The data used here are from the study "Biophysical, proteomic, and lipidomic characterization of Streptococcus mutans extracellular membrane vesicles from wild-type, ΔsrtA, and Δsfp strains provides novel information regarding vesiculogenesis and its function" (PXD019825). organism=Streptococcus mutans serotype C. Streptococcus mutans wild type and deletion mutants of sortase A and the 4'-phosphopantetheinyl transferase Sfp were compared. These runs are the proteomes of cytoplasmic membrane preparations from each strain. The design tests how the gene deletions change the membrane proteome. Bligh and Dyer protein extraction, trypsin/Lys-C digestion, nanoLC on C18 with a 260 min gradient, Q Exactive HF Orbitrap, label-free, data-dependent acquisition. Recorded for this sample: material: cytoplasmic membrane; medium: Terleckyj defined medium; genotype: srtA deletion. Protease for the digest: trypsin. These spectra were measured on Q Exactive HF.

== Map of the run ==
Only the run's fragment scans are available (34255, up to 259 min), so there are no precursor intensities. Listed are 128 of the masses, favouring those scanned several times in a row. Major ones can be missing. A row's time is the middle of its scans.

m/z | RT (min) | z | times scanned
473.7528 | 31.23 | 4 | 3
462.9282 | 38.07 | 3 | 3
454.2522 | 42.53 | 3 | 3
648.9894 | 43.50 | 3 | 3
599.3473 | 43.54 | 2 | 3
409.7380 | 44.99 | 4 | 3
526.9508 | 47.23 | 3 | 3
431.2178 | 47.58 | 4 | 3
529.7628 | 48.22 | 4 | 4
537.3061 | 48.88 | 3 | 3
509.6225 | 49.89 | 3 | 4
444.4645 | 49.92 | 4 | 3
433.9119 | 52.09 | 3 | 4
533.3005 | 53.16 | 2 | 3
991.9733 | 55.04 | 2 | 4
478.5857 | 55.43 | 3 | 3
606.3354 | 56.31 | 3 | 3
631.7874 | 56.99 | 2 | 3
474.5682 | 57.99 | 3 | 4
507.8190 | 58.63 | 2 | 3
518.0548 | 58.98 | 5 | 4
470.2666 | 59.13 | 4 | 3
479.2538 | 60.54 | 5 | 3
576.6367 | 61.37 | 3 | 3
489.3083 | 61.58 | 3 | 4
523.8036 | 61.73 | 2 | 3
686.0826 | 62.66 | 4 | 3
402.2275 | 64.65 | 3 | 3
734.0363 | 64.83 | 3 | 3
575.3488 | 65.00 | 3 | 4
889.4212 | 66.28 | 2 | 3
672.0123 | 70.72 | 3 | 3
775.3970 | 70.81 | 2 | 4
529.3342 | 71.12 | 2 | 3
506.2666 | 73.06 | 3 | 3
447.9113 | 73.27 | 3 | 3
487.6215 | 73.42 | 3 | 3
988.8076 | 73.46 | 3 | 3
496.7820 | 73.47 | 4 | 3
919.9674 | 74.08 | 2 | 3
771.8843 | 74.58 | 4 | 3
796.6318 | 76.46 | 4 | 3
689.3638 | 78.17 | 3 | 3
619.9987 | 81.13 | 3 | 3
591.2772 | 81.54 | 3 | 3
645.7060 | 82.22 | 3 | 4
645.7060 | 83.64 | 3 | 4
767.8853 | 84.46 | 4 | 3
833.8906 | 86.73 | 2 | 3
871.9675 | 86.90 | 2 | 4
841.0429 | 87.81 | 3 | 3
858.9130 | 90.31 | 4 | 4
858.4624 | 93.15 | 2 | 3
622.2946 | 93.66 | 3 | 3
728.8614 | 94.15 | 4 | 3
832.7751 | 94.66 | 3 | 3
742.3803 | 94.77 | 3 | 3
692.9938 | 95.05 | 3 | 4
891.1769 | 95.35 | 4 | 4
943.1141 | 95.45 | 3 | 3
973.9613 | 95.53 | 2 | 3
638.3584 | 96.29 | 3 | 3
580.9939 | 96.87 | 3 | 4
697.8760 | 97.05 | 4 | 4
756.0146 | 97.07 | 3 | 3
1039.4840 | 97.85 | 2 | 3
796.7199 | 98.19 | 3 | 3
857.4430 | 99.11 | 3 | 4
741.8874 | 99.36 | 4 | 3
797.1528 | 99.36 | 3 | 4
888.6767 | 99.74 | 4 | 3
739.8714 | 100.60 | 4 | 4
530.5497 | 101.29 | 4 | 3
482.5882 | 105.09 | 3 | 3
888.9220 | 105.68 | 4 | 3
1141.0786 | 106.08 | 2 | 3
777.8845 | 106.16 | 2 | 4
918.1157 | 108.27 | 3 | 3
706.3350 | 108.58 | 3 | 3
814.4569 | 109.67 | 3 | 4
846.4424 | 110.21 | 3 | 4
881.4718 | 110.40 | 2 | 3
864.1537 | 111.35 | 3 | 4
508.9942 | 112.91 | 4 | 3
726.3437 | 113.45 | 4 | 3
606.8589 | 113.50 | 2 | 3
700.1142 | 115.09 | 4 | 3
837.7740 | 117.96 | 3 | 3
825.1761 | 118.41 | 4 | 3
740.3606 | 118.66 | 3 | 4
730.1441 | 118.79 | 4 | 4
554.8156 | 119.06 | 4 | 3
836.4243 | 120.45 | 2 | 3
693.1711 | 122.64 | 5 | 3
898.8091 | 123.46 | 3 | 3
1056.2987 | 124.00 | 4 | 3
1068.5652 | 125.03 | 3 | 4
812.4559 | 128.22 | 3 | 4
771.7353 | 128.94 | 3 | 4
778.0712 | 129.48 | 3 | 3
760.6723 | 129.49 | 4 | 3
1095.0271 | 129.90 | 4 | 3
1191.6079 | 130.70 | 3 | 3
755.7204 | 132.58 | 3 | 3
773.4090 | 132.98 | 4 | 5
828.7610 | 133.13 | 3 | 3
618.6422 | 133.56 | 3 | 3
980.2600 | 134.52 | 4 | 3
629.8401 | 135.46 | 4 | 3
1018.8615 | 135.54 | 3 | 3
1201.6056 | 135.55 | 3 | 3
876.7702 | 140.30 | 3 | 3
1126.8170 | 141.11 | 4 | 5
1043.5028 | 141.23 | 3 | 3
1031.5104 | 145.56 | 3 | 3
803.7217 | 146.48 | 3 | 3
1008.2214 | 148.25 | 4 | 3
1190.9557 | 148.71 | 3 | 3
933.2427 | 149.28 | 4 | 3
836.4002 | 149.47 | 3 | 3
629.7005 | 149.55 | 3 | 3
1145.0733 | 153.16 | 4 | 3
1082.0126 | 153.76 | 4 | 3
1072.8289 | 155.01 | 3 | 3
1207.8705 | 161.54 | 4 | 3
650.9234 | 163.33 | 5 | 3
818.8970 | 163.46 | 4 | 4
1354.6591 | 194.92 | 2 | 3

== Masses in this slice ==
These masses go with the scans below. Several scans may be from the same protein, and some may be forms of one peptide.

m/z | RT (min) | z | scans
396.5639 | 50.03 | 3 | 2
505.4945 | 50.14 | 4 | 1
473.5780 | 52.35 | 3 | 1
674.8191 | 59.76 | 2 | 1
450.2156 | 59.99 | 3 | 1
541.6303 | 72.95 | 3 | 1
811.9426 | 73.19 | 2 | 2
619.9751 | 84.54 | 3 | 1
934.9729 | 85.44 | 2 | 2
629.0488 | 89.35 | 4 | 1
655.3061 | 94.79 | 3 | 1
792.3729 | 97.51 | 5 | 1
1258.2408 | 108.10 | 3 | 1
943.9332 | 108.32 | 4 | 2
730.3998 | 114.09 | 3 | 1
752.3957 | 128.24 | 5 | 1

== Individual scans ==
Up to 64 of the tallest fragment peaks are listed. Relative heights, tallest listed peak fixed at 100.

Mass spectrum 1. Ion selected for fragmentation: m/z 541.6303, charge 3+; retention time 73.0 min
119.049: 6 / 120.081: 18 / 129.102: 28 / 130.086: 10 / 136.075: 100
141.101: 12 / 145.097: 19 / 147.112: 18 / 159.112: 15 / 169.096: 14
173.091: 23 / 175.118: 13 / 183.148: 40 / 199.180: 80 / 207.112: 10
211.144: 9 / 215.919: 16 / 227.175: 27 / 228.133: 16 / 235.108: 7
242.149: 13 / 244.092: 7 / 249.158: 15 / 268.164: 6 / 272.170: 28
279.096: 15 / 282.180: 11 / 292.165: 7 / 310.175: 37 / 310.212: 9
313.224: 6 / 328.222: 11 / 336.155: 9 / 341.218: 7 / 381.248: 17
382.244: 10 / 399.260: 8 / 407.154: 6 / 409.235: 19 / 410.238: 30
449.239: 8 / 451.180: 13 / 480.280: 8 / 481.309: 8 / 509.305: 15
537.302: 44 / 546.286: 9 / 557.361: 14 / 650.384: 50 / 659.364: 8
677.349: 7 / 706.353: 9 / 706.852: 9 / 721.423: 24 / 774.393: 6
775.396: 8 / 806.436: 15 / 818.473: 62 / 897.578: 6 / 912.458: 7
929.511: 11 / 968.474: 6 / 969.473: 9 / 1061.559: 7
Candidate: LITAYDQPALGAVYK (0.99)
Protein: Nicotinate phosphoribosyltransferase (IGS65_005590, A0AAX1K0Z5)
Fragment ions: y1 (147.11), y2 (310.18), y4 (480.28), y5 (537.30), y6 (650.38), y7 (721.42), y8 (818.47), y10 (1061.56), b2 (227.18), b3 (328.22), b4 (399.26), b6 (677.35), y1-H2O (129.10), y1-NH3 (130.09), y2-H2O (292.17), y9-NH3 (929.51), b3-H2O (310.21), b4-H2O (381.25), a2 (199.18), int PA-CO (141.10), int TA-CO (145.10), int PA (169.10), int TA (173.09), int AY-CO (207.11), int GAV (228.13), int AY (235.11), int ALG (242.15), int DQ (244.09), int YD (279.10), int PAL (282.18), int TAY (336.16), int LGAV (341.22), int YDQ (407.15), int QPAL (410.24), int ITAY (449.24), int TAYD (451.18), int PALGAV (509.31), immonium Y (136.08)

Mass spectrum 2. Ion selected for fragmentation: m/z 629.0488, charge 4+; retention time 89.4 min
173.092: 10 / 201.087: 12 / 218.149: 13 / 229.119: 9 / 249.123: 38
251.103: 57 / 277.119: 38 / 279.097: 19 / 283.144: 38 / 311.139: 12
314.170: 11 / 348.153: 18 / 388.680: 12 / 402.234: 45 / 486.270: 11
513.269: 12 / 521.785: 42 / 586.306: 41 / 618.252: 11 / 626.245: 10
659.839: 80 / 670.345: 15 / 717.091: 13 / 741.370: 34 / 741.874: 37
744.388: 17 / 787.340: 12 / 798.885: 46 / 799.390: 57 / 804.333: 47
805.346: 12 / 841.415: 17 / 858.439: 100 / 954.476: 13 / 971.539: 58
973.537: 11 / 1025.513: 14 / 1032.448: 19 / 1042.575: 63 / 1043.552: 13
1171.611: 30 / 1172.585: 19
Candidate: MNKEDWLDYFEAINGREPSAK (0.99)
Protein: Uncharacterized protein (SMU_501, Q8DVI7)
Fragment ions: y2 (218.15), y4 (402.23), y7 (744.39), y8 (858.44), y9 (971.54), y9²⁺ (486.27), y10 (1042.58), y10²⁺ (521.79), y11 (1171.61), y11²⁺ (586.31), y12²⁺ (659.84), y13²⁺ (741.37), y14²⁺ (798.89), b5 (618.25), b6 (804.33), b8 (1032.45), y5-H2O (513.27), y6-NH3 (670.35), y8-NH3 (841.42), int EA-CO (173.09), int EA (201.09), int LD (229.12), int FE-CO (249.12), int DY-CO (251.10), int FE (277.12), int DY (279.10), int YF-CO (283.14), int YF (311.14), int EAI (314.17), int FEA (348.15), y13²⁺ iso1 (741.87), y14²⁺ iso1 (799.39)

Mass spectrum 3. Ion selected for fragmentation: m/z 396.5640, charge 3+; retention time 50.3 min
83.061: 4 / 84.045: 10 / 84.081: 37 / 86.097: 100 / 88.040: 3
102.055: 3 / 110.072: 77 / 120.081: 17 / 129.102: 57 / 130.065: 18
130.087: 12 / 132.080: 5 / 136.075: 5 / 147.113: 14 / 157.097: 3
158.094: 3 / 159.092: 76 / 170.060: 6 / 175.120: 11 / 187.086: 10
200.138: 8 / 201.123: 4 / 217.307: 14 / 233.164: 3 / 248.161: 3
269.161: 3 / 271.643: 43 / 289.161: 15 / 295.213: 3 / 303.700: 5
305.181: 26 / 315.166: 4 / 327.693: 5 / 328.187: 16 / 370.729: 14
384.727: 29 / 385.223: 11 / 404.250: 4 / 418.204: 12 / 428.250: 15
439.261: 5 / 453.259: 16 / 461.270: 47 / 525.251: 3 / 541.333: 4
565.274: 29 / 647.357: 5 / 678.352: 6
Candidate: AKIDIWGVGTK (0.99)
Protein: Nicotinate phosphoribosyltransferase (IGS65_005590, A0AAX1K0Z5)
Fragment ions: y1 (147.11), y2 (248.16), y3 (305.18), y4 (404.25), y5 (461.27), y6 (647.36), b2 (200.14), b4 (428.25), b5 (541.33), y1-H2O (129.10), y1-NH3 (130.09), b3-H2O (295.21), int GVGT (315.17), immonium K-NH3 (84.08), immonium L/I (86.10), immonium D (88.04), immonium W (159.09)

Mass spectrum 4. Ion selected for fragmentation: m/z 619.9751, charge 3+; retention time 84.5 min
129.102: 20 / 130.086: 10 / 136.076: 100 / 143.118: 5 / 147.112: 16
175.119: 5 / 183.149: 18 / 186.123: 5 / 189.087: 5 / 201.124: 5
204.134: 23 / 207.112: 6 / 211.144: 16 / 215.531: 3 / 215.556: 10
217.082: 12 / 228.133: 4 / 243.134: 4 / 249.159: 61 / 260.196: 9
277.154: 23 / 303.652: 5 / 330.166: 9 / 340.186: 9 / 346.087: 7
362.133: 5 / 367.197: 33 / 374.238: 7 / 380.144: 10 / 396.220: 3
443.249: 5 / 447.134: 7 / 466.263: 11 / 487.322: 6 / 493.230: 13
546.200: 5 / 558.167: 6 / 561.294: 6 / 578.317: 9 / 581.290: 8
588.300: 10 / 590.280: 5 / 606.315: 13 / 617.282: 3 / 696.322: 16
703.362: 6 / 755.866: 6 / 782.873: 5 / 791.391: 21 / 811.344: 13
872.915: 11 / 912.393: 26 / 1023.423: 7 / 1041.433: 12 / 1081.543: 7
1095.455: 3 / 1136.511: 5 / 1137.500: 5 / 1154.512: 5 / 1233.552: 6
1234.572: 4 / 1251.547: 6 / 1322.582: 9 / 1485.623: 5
Candidate: IYASNDLDENTILNLK and a sodium ion in place of a proton (+21.982 Da), position not fixed by the fragments (0.90)
Protein: Nicotinate phosphoribosyltransferase (IGS65_005590, A0AAX1K0Z5)
Fragment ions: y1 (147.11), y2 (260.20), y3 (374.24), y4 (487.32), y9 (1081.54), y13²⁺ (755.87), y14²⁺ (791.39), y15²⁺ (872.92), b2 (277.15), y1-H2O (129.10), y1-NH3 (130.09), y14-NH3²⁺ (782.87), a2 (249.16), int LD(na)E-H2O (362.13), int LD(na)E (380.14), immonium Y (136.08)

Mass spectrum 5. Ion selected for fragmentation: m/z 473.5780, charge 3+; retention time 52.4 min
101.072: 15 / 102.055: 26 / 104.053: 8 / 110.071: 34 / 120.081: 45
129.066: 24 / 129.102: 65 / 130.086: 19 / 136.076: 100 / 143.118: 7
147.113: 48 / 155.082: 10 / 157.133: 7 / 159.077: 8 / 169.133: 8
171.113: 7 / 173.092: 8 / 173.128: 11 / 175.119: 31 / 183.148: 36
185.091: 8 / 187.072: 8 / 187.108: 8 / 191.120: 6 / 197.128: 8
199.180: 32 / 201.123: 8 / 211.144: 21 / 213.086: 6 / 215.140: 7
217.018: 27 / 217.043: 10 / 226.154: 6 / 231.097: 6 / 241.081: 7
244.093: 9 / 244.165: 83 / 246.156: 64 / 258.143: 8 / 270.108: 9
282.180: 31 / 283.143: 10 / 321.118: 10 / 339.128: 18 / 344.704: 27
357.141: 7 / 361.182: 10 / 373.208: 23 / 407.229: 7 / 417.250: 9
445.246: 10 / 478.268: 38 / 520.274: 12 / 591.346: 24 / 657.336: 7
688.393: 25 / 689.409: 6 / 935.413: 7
Candidate: EASSIGADPIAYPK (0.90)
Protein: Uncharacterized protein (SMU_501, Q8DVI7)
Fragment ions: y1 (147.11), y2 (244.17), y3 (407.23), y4 (478.27), y5 (591.35), y6 (688.39), y6²⁺ (344.70), y1-H2O (129.10), y1-NH3 (130.09), y2-H2O (226.15), b3-H2O (270.11), b4-H2O (357.14), a1 (102.06), a2 (173.09), int GAD (244.09), int SIG (258.14), int PIA (282.18), int PIAY (445.25), immonium Y (136.08)

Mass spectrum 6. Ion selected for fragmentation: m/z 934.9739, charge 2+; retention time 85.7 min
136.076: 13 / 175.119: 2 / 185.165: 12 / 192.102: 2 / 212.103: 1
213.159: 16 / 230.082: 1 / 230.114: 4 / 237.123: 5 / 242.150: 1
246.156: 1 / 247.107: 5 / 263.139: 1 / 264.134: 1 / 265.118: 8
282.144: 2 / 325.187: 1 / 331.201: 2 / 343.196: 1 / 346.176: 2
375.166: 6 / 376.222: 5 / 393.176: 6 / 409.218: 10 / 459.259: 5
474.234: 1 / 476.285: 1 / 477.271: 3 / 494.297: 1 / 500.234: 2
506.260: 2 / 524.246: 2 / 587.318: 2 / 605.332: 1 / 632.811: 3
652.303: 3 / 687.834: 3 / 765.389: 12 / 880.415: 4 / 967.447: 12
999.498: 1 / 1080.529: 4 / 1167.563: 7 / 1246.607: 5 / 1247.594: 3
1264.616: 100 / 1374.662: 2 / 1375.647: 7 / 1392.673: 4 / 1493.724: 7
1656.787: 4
Candidate: LVYTQPSLSDIQDYAR (0.99)
Protein: Nicotinate phosphoribosyltransferase (IGS65_005590, A0AAX1K0Z5)
Fragment ions: y1 (175.12), y2 (246.16), y3 (409.22), y4 (524.25), y5 (652.30), y6 (765.39), y7 (880.42), y8 (967.45), y9 (1080.53), y10 (1167.56), y11 (1264.62), y11²⁺ (632.81), y12 (1392.67), y13 (1493.72), y14 (1656.79), b2 (213.16), b3 (376.22), b4 (477.27), b5 (605.33), y11-H2O (1246.61), y11-NH3 (1247.59), y12-H2O (1374.66), y12-NH3 (1375.65), y12-H2O²⁺ (687.83), b4-H2O (459.26), b5-H2O (587.32), a2 (185.17), int TQ-H2O (212.10), int TQ (230.11), int YT-CO (237.12), int IQ (242.15), int YT-H2O (247.11), int VY (263.14), int YT (265.12), int YTQ-H2O (375.17), int YTQ (393.18), int PSLSD (500.23), immonium Y (136.08)

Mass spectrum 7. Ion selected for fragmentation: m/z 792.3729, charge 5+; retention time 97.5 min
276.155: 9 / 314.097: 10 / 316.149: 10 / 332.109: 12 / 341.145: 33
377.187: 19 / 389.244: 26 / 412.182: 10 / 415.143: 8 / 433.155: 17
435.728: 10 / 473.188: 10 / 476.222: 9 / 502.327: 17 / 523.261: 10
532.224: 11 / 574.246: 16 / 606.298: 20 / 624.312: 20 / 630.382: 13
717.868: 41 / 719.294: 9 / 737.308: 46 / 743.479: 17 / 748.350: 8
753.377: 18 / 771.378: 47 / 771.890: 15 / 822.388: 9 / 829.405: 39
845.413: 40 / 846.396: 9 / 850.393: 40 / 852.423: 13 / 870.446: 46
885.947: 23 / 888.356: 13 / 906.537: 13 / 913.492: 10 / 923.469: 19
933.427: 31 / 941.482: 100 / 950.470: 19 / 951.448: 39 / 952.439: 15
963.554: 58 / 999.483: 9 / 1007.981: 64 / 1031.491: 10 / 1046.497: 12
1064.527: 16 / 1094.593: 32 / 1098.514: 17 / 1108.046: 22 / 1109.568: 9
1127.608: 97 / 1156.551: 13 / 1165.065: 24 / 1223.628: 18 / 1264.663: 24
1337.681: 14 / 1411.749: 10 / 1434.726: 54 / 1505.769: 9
Candidate: GKSEGDYITFTDTDVNSLDEIDMFHPTYTYINKK (0.99)
Protein: Nicotinate phosphoribosyltransferase (IGS65_005590, A0AAX1K0Z5)
Fragment ions: y3 (389.24), y4 (502.33), y9 (1127.61), y10 (1264.66), y11 (1411.75), y12²⁺ (771.89), y13²⁺ (829.41), y14²⁺ (885.95), y15²⁺ (950.47), y16²⁺ (1007.98), y17²⁺ (1064.53), y18²⁺ (1108.05), y19²⁺ (1165.07), b6 (574.25), b7 (737.31), b8 (850.39), b9 (951.45), b9²⁺ (476.22), b10 (1098.51), y15-H2O²⁺ (941.48), y16-NH3²⁺ (999.48), y19-NH3²⁺ (1156.55), b7-H2O (719.29), b9-H2O (933.43), int DTD-H2O (314.10), int TDV (316.15), int DTD (332.11), int TDTD (433.16), int DEID (473.19)
Looks chimeric with: HGQSITFVAPNEMGYLQIIEK [z=3] - y2 (276.16), b5 (523.26), b6 (624.31), y5 (630.38), b7 (771.38), b8 (870.45), y8 (963.55), y9 (1094.59), y10 (1223.63), y11 (1337.68), y12 (1434.73), y13 (1505.77)

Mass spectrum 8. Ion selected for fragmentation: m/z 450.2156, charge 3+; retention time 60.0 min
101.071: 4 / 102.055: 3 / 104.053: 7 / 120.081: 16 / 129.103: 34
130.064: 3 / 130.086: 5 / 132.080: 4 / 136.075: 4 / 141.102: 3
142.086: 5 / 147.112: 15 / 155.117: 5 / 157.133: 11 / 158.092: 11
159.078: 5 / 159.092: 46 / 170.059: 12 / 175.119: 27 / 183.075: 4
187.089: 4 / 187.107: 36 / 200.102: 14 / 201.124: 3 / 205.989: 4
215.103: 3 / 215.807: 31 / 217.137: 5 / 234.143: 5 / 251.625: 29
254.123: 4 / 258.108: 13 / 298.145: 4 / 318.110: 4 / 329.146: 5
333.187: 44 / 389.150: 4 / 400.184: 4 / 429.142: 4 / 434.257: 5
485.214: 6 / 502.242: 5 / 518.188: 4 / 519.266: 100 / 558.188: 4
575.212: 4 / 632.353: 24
Candidate: AQEMDAAIWGTR (0.99)
Protein: Nicotinate phosphoribosyltransferase (IGS65_005590, A0AAX1K0Z5)
Fragment ions: y1 (175.12), y3 (333.19), y4 (519.27), y5 (632.35), b2 (200.10), b3 (329.15), b5 (575.21), y1-NH3 (158.09), y4-NH3 (502.24), y4-NH3²⁺ (251.63), b2-NH3 (183.08), b5-NH3 (558.19), int GT (159.08), int QE (258.11), int MDA (318.11), int QEM (389.15), immonium Q (101.07), immonium E (102.06), immonium M (104.05), immonium W (159.09)

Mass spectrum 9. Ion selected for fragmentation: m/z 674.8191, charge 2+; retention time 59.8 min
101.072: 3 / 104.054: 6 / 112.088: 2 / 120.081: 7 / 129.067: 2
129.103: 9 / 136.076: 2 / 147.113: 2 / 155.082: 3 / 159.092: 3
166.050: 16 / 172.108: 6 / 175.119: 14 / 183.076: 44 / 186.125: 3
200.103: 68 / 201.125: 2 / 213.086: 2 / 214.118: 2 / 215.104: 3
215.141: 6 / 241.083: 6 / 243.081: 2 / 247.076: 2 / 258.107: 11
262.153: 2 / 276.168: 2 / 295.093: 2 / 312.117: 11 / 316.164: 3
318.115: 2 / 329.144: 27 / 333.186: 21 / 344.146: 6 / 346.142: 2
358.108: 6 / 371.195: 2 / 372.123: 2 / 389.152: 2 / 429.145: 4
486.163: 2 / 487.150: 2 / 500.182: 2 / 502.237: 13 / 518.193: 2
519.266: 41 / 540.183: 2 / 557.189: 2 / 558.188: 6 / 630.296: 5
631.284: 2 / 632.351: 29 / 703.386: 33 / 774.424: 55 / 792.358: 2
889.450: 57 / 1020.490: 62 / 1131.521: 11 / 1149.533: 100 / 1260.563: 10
The same neutral mass as scan 8, at another charge and at about the same time. The peaks in common include that scan's b2, b3, y1, y3, y4 and y5.
Candidate: AQEMDAAIWGTR (0.99)
Protein: Nicotinate phosphoribosyltransferase (IGS65_005590, A0AAX1K0Z5)
Fragment ions: y1 (175.12), y2 (276.17), y3 (333.19), y4 (519.27), y5 (632.35), y6 (703.39), y7 (774.42), y8 (889.45), y9 (1020.49), y10 (1149.53), b2 (200.10), b3 (329.14), y3-NH3 (316.16), y4-NH3 (502.24), y10-H2O (1131.52), y11-NH3 (1260.56), y11-H2O²⁺ (630.30), b2-NH3 (183.08), b3-NH3 (312.12), b5-NH3 (558.19), a2 (172.11), int MD (247.08), int QE (258.11), immonium Q (101.07), immonium M (104.05), immonium R-NH3 (112.09), immonium W (159.09)

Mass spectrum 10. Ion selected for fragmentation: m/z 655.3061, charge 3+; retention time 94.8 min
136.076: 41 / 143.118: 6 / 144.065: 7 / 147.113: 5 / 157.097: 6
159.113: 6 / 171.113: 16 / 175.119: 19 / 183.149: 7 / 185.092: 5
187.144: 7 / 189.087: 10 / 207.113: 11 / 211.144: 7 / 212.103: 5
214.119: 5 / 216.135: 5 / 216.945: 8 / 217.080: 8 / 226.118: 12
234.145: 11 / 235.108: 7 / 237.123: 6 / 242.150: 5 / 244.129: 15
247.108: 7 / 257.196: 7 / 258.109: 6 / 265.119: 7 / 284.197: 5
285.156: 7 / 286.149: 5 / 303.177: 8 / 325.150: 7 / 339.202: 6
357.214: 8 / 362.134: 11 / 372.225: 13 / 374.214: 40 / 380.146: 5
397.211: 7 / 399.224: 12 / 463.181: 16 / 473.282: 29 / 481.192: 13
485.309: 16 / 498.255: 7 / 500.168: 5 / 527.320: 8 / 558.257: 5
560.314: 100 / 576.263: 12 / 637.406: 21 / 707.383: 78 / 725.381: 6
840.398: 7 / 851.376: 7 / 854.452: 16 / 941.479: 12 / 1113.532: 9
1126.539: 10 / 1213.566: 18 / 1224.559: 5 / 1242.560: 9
Candidate: DTYTLQEGDSFFSVAQR (0.99)
Protein: Putative hydrolase SMU_367 (SMU_367, Q8DVU8)
Fragment ions: y1 (175.12), y2 (303.18), y3 (374.21), y4 (473.28), y5 (560.31), y6 (707.38), y7 (854.45), y8 (941.48), y10 (1113.53), b2 (217.08), b3 (380.15), b4 (481.19), b7 (851.38), y2-NH3 (286.15), y11-H2O (1224.56), b3-H2O (362.13), b4-H2O (463.18), b5-H2O (576.26), a2 (189.09), int VA-CO (143.12), int VA (171.11), int SF-CO (207.11), int SF (235.11), int TY-CO (237.12), int LQ (242.15), int TY-H2O (247.11), int QE (258.11), int TY (265.12), immonium Y (136.08)

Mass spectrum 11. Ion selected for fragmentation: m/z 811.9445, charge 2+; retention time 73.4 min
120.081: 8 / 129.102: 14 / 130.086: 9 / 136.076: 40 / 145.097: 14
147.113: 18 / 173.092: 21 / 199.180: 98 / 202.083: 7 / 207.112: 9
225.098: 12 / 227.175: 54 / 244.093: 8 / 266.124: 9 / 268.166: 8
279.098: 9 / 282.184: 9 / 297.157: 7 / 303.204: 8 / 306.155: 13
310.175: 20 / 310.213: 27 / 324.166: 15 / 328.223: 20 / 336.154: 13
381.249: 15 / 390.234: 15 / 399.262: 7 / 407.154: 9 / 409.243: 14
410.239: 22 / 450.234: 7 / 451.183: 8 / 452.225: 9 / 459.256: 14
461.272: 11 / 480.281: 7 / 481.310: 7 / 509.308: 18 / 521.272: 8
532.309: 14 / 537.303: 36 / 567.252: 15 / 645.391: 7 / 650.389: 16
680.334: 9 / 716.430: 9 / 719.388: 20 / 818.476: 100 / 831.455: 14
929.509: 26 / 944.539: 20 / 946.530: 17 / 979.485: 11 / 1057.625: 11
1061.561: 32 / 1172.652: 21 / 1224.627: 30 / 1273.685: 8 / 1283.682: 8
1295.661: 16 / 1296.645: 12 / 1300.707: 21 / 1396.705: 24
The same neutral mass as scan 1, in a different charge state and at about the same time. Shared peaks include scan 1's b4, y1, y2, y4, y5, y6, y8 and y10.
Candidate: LITAYDQPALGAVYK (0.99)
Protein: Nicotinate phosphoribosyltransferase (IGS65_005590, A0AAX1K0Z5)
Fragment ions: y1 (147.11), y2 (310.18), y3 (409.24), y4 (480.28), y5 (537.30), y6 (650.39), y8 (818.48), y9 (946.53), y10 (1061.56), y11 (1224.63), y12 (1295.66), y13 (1396.71), b2 (227.18), b3 (328.22), b4 (399.26), y1-H2O (129.10), y1-NH3 (130.09), y9-NH3 (929.51), b3-H2O (310.21), b4-H2O (381.25), a2 (199.18), int TA-CO (145.10), int TA (173.09), int DQ (244.09), int YD (279.10), int QPA (297.16), int TAY (336.15), int YDQ (407.15), int QPAL (410.24), int TAYD (451.18), int PALGAV (509.31), immonium Y (136.08)

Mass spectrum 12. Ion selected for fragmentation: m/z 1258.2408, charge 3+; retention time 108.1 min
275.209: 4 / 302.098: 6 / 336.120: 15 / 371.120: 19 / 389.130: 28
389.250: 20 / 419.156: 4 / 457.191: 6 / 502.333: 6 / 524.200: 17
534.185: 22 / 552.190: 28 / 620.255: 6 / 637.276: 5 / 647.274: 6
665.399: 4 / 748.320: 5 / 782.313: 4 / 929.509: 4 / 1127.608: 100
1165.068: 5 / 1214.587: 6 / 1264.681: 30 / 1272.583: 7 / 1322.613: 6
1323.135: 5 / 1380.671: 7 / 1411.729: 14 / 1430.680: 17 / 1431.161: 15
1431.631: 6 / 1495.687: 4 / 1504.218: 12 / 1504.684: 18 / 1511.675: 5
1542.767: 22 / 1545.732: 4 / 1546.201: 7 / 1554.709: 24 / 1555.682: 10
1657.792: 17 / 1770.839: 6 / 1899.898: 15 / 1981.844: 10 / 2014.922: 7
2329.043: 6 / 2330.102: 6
Relative to scan 7, the neutral mass is about 185.13 Da lighter. The peaks in common include scan 7's y3, y4, y9, y10, y11 and y19²⁺. Moved by the same mass: scan 7's b7 to 552.19 (b5 here).
Candidate: SEGDYITFTDTDVNSLDEIDMFHPTYTYINKK (0.99)
Protein: Nicotinate phosphoribosyltransferase (IGS65_005590, A0AAX1K0Z5)
Fragment ions: y2 (275.21), y3 (389.25), y4 (502.33), y5 (665.40), y7 (929.51), y9 (1127.61), y10 (1264.68), y11 (1411.73), y12 (1542.77), y13 (1657.79), y15 (1899.90), y16 (2014.92), y19²⁺ (1165.07), y20²⁺ (1214.59), y22²⁺ (1322.61), y24²⁺ (1430.68), y25²⁺ (1504.22), y26²⁺ (1554.71), b4 (389.13), b5 (552.19), y25-NH3²⁺ (1495.69), y26-H2O²⁺ (1545.73), y26-NH3²⁺ (1546.20), b4-H2O (371.12), b5-H2O (534.19), b6-H2O (647.27), b7-H2O (748.32), a5 (524.20), int EGD (302.10), int GDY (336.12)

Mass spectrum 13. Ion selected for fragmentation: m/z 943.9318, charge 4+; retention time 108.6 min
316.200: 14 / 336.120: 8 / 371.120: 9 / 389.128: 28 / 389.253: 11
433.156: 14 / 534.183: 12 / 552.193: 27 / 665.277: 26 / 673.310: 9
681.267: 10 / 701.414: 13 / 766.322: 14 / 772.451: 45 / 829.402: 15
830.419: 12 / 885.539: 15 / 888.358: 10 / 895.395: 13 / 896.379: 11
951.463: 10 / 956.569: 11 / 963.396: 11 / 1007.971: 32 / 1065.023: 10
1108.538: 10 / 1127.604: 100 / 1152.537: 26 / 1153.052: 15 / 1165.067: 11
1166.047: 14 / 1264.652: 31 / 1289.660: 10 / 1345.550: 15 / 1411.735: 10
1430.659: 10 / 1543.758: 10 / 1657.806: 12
Same neutral mass as scan 12, in a different charge state and at about the same time. Recurring here: that scan's b4, b5, y3, y9, y11, y13, y19²⁺ and y24²⁺.
Candidate: SEGDYITFTDTDVNSLDEIDMFHPTYTYINKK (0.90)
Protein: Nicotinate phosphoribosyltransferase (IGS65_005590, A0AAX1K0Z5)
Fragment ions: y3 (389.25), y9 (1127.60), y10 (1264.65), y11 (1411.74), y13 (1657.81), y13²⁺ (829.40), y16²⁺ (1007.97), y19²⁺ (1165.07), y24²⁺ (1430.66), b4 (389.13), b5 (552.19), b6 (665.28), b7 (766.32), b12 (1345.55), b4-H2O (371.12), b5-H2O (534.18), b8-H2O (895.40), int GDY (336.12), int TDTD (433.16)

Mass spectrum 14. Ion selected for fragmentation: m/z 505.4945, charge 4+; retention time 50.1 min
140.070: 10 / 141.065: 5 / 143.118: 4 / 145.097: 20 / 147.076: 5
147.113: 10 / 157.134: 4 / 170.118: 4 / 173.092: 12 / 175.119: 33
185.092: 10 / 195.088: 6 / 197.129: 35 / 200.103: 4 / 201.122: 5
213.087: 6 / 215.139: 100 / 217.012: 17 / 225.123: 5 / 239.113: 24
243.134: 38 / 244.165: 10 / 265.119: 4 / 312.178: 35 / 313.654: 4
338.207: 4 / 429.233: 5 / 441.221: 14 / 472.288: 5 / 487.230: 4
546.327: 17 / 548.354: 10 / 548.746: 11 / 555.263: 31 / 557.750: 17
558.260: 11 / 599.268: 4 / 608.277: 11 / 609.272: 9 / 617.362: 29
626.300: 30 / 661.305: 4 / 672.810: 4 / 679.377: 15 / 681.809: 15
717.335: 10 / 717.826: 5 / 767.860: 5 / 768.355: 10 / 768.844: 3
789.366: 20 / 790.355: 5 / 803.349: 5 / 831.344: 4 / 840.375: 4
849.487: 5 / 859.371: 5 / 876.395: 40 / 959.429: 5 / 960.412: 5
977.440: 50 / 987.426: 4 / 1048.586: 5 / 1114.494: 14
Candidate: ELLETAFTHTSYANEHR (0.99)
Protein: Ribonuclease 3 (rnc, Q8DT66)
Fragment ions: y1 (175.12), y2 (312.18), y3 (441.22), y4 (555.26), y5 (626.30), y5²⁺ (313.65), y6 (789.37), y7 (876.40), y8 (977.44), y9 (1114.49), y9²⁺ (557.75), y10²⁺ (608.28), y11²⁺ (681.81), y12²⁺ (717.34), y13²⁺ (767.86), b2 (243.13), y5-NH3 (609.27), y7-NH3 (859.37), y8-H2O (959.43), y8-NH3 (960.41), y9-H2O²⁺ (548.75), y10-H2O²⁺ (599.27), y11-H2O²⁺ (672.81), b2-H2O (225.12), b3-H2O (338.21), a2 (215.14), int TA-CO (145.10), int TA (173.09), int TH (239.11), int FTHT (487.23), y13²⁺ iso1 (768.36)

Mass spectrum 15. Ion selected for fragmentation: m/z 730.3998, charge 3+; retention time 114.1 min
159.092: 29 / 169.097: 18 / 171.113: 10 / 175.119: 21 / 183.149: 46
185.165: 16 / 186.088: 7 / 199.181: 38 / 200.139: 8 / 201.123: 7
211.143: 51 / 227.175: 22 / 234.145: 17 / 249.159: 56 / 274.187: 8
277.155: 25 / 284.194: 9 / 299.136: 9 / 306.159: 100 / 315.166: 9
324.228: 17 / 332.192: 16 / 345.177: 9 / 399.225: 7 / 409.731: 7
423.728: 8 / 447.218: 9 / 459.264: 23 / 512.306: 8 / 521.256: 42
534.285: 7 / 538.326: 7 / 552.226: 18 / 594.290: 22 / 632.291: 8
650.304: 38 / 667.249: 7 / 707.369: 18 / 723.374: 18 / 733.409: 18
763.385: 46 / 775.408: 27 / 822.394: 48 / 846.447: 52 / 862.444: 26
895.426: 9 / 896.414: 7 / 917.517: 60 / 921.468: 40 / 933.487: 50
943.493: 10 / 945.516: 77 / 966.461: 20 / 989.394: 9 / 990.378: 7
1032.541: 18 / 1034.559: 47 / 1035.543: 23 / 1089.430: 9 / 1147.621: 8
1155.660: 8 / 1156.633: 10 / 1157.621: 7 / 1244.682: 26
Candidate: KVRD(me)FDAVPLLVDIFDQGK (0.30) or KVRDFD(me)AVPLLVDIFDQGK (0.30) or KVR(me)DFDAVPLLVDIFDQGK (0.15) or K(me)VRDFDAVPLLVDIFDQGK (0.10)
Protein: Nicotinate phosphoribosyltransferase (IGS65_005590, A0AAX1K0Z5)
Fragment ions for the first candidate: y3 (332.19), y4 (447.22), y5 (594.29), y6 (707.37), y7 (822.39), y8 (921.47), y9 (1034.56), y10 (1147.62), y11 (1244.68), b6 (775.41), b7 (846.45), b7²⁺ (423.73), b8 (945.52), b10 (1155.66), y3-NH3 (315.17), b2-NH3 (211.14), b13-NH3²⁺ (733.41), a8 (917.52), int PLL (324.23), int PLLVD (538.33)

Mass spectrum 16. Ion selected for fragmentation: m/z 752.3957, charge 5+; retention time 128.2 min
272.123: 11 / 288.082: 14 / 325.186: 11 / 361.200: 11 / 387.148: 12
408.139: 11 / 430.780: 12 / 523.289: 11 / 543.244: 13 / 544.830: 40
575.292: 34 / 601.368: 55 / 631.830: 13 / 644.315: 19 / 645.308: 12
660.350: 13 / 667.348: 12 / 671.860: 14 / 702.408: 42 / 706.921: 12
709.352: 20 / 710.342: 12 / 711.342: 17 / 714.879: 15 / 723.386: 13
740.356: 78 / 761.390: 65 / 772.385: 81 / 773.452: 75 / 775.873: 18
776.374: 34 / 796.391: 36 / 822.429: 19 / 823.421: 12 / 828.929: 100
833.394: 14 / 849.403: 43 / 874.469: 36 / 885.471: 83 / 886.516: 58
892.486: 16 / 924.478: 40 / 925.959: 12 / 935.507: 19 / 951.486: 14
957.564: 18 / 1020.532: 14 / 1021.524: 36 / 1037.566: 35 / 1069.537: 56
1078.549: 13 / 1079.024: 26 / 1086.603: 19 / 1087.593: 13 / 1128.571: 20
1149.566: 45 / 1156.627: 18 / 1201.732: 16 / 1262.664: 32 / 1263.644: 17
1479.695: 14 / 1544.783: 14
Candidate: VTDYKTALQELLQVDGDVLIDYEVLKESGPAHAK (0.90)
Protein: Ribonuclease 3 (rnc, Q8DT66)
Fragment ions: y5 (523.29), y7 (667.35), y8 (796.39), y9 (924.48), y10 (1037.57), y13²⁺ (714.88), y14²⁺ (772.39), y15²⁺ (828.93), y16²⁺ (885.47), y20²⁺ (1078.55), b8 (892.49), b9 (1020.53), b10 (1149.57), b10²⁺ (575.29), b11 (1262.66), b11²⁺ (631.83), y20-H2O²⁺ (1069.54), b7-H2O (761.39), b8-H2O (874.47), int VDG (272.12), int DGD (288.08), int VDGD (387.15), int DYE (408.14)

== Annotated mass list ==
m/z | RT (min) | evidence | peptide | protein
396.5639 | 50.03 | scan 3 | AKIDIWGVGTK | Nicotinate phosphoribosyltransferase (A0AAX1K0Z5)
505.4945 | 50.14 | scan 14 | ELLETAFTHTSYANEHR | rnc
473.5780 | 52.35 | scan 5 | EASSIGADPIAYPK | Uncharacterized protein (Q8DVI7)
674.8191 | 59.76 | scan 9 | AQEMDAAIWGTR | Nicotinate phosphoribosyltransferase (A0AAX1K0Z5)
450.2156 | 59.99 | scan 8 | AQEMDAAIWGTR | Nicotinate phosphoribosyltransferase (A0AAX1K0Z5)
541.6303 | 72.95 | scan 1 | LITAYDQPALGAVYK | Nicotinate phosphoribosyltransferase (A0AAX1K0Z5)
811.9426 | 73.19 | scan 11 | LITAYDQPALGAVYK | Nicotinate phosphoribosyltransferase (A0AAX1K0Z5)
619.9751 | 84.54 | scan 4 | IYASNDLDENTILNLK and a sodium ion in place of a proton (+21.982 Da), position not fixed by the fragments | Nicotinate phosphoribosyltransferase (A0AAX1K0Z5)
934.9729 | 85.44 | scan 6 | LVYTQPSLSDIQDYAR | Nicotinate phosphoribosyltransferase (A0AAX1K0Z5)
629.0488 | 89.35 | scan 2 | MNKEDWLDYFEAINGREPSAK | Uncharacterized protein (Q8DVI7)
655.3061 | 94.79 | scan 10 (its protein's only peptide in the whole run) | DTYTLQEGDSFFSVAQR | SMU_367 (rests on one peptide)
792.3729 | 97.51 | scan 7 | GKSEGDYITFTDTDVNSLDEIDMFHPTYTYINKK | Nicotinate phosphoribosyltransferase (A0AAX1K0Z5)
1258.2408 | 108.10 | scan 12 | SEGDYITFTDTDVNSLDEIDMFHPTYTYINKK | Nicotinate phosphoribosyltransferase (A0AAX1K0Z5)
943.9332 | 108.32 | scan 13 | SEGDYITFTDTDVNSLDEIDMFHPTYTYINKK | Nicotinate phosphoribosyltransferase (A0AAX1K0Z5)
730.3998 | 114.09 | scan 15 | KVRD(me)FDAVPLLVDIFDQGK (site uncertain) | Nicotinate phosphoribosyltransferase (A0AAX1K0Z5)
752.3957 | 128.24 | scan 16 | VTDYKTALQELLQVDGDVLIDYEVLKESGPAHAK | rnc

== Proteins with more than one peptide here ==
- Scans 1, 3, 4, 6, 7, 8, 9, 11, 12, 13 and 15: 8 peptides of Nicotinate phosphoribosyltransferase (IGS65_005590, A0AAX1K0Z5). These scans cover residues 161-172, 285-300, 304-329 and 370-437 of its 486 residues.
- Scans 2 and 5: 2 peptides of Uncharacterized protein (SMU_501, Q8DVI7). These scans cover residues 1-21 and 59-72 of its 364 residues.
- Scans 14 and 16: 2 peptides of Ribonuclease 3 (rnc, Q8DT66). These scans cover residues 20-36 and 158-191 of its 231 residues.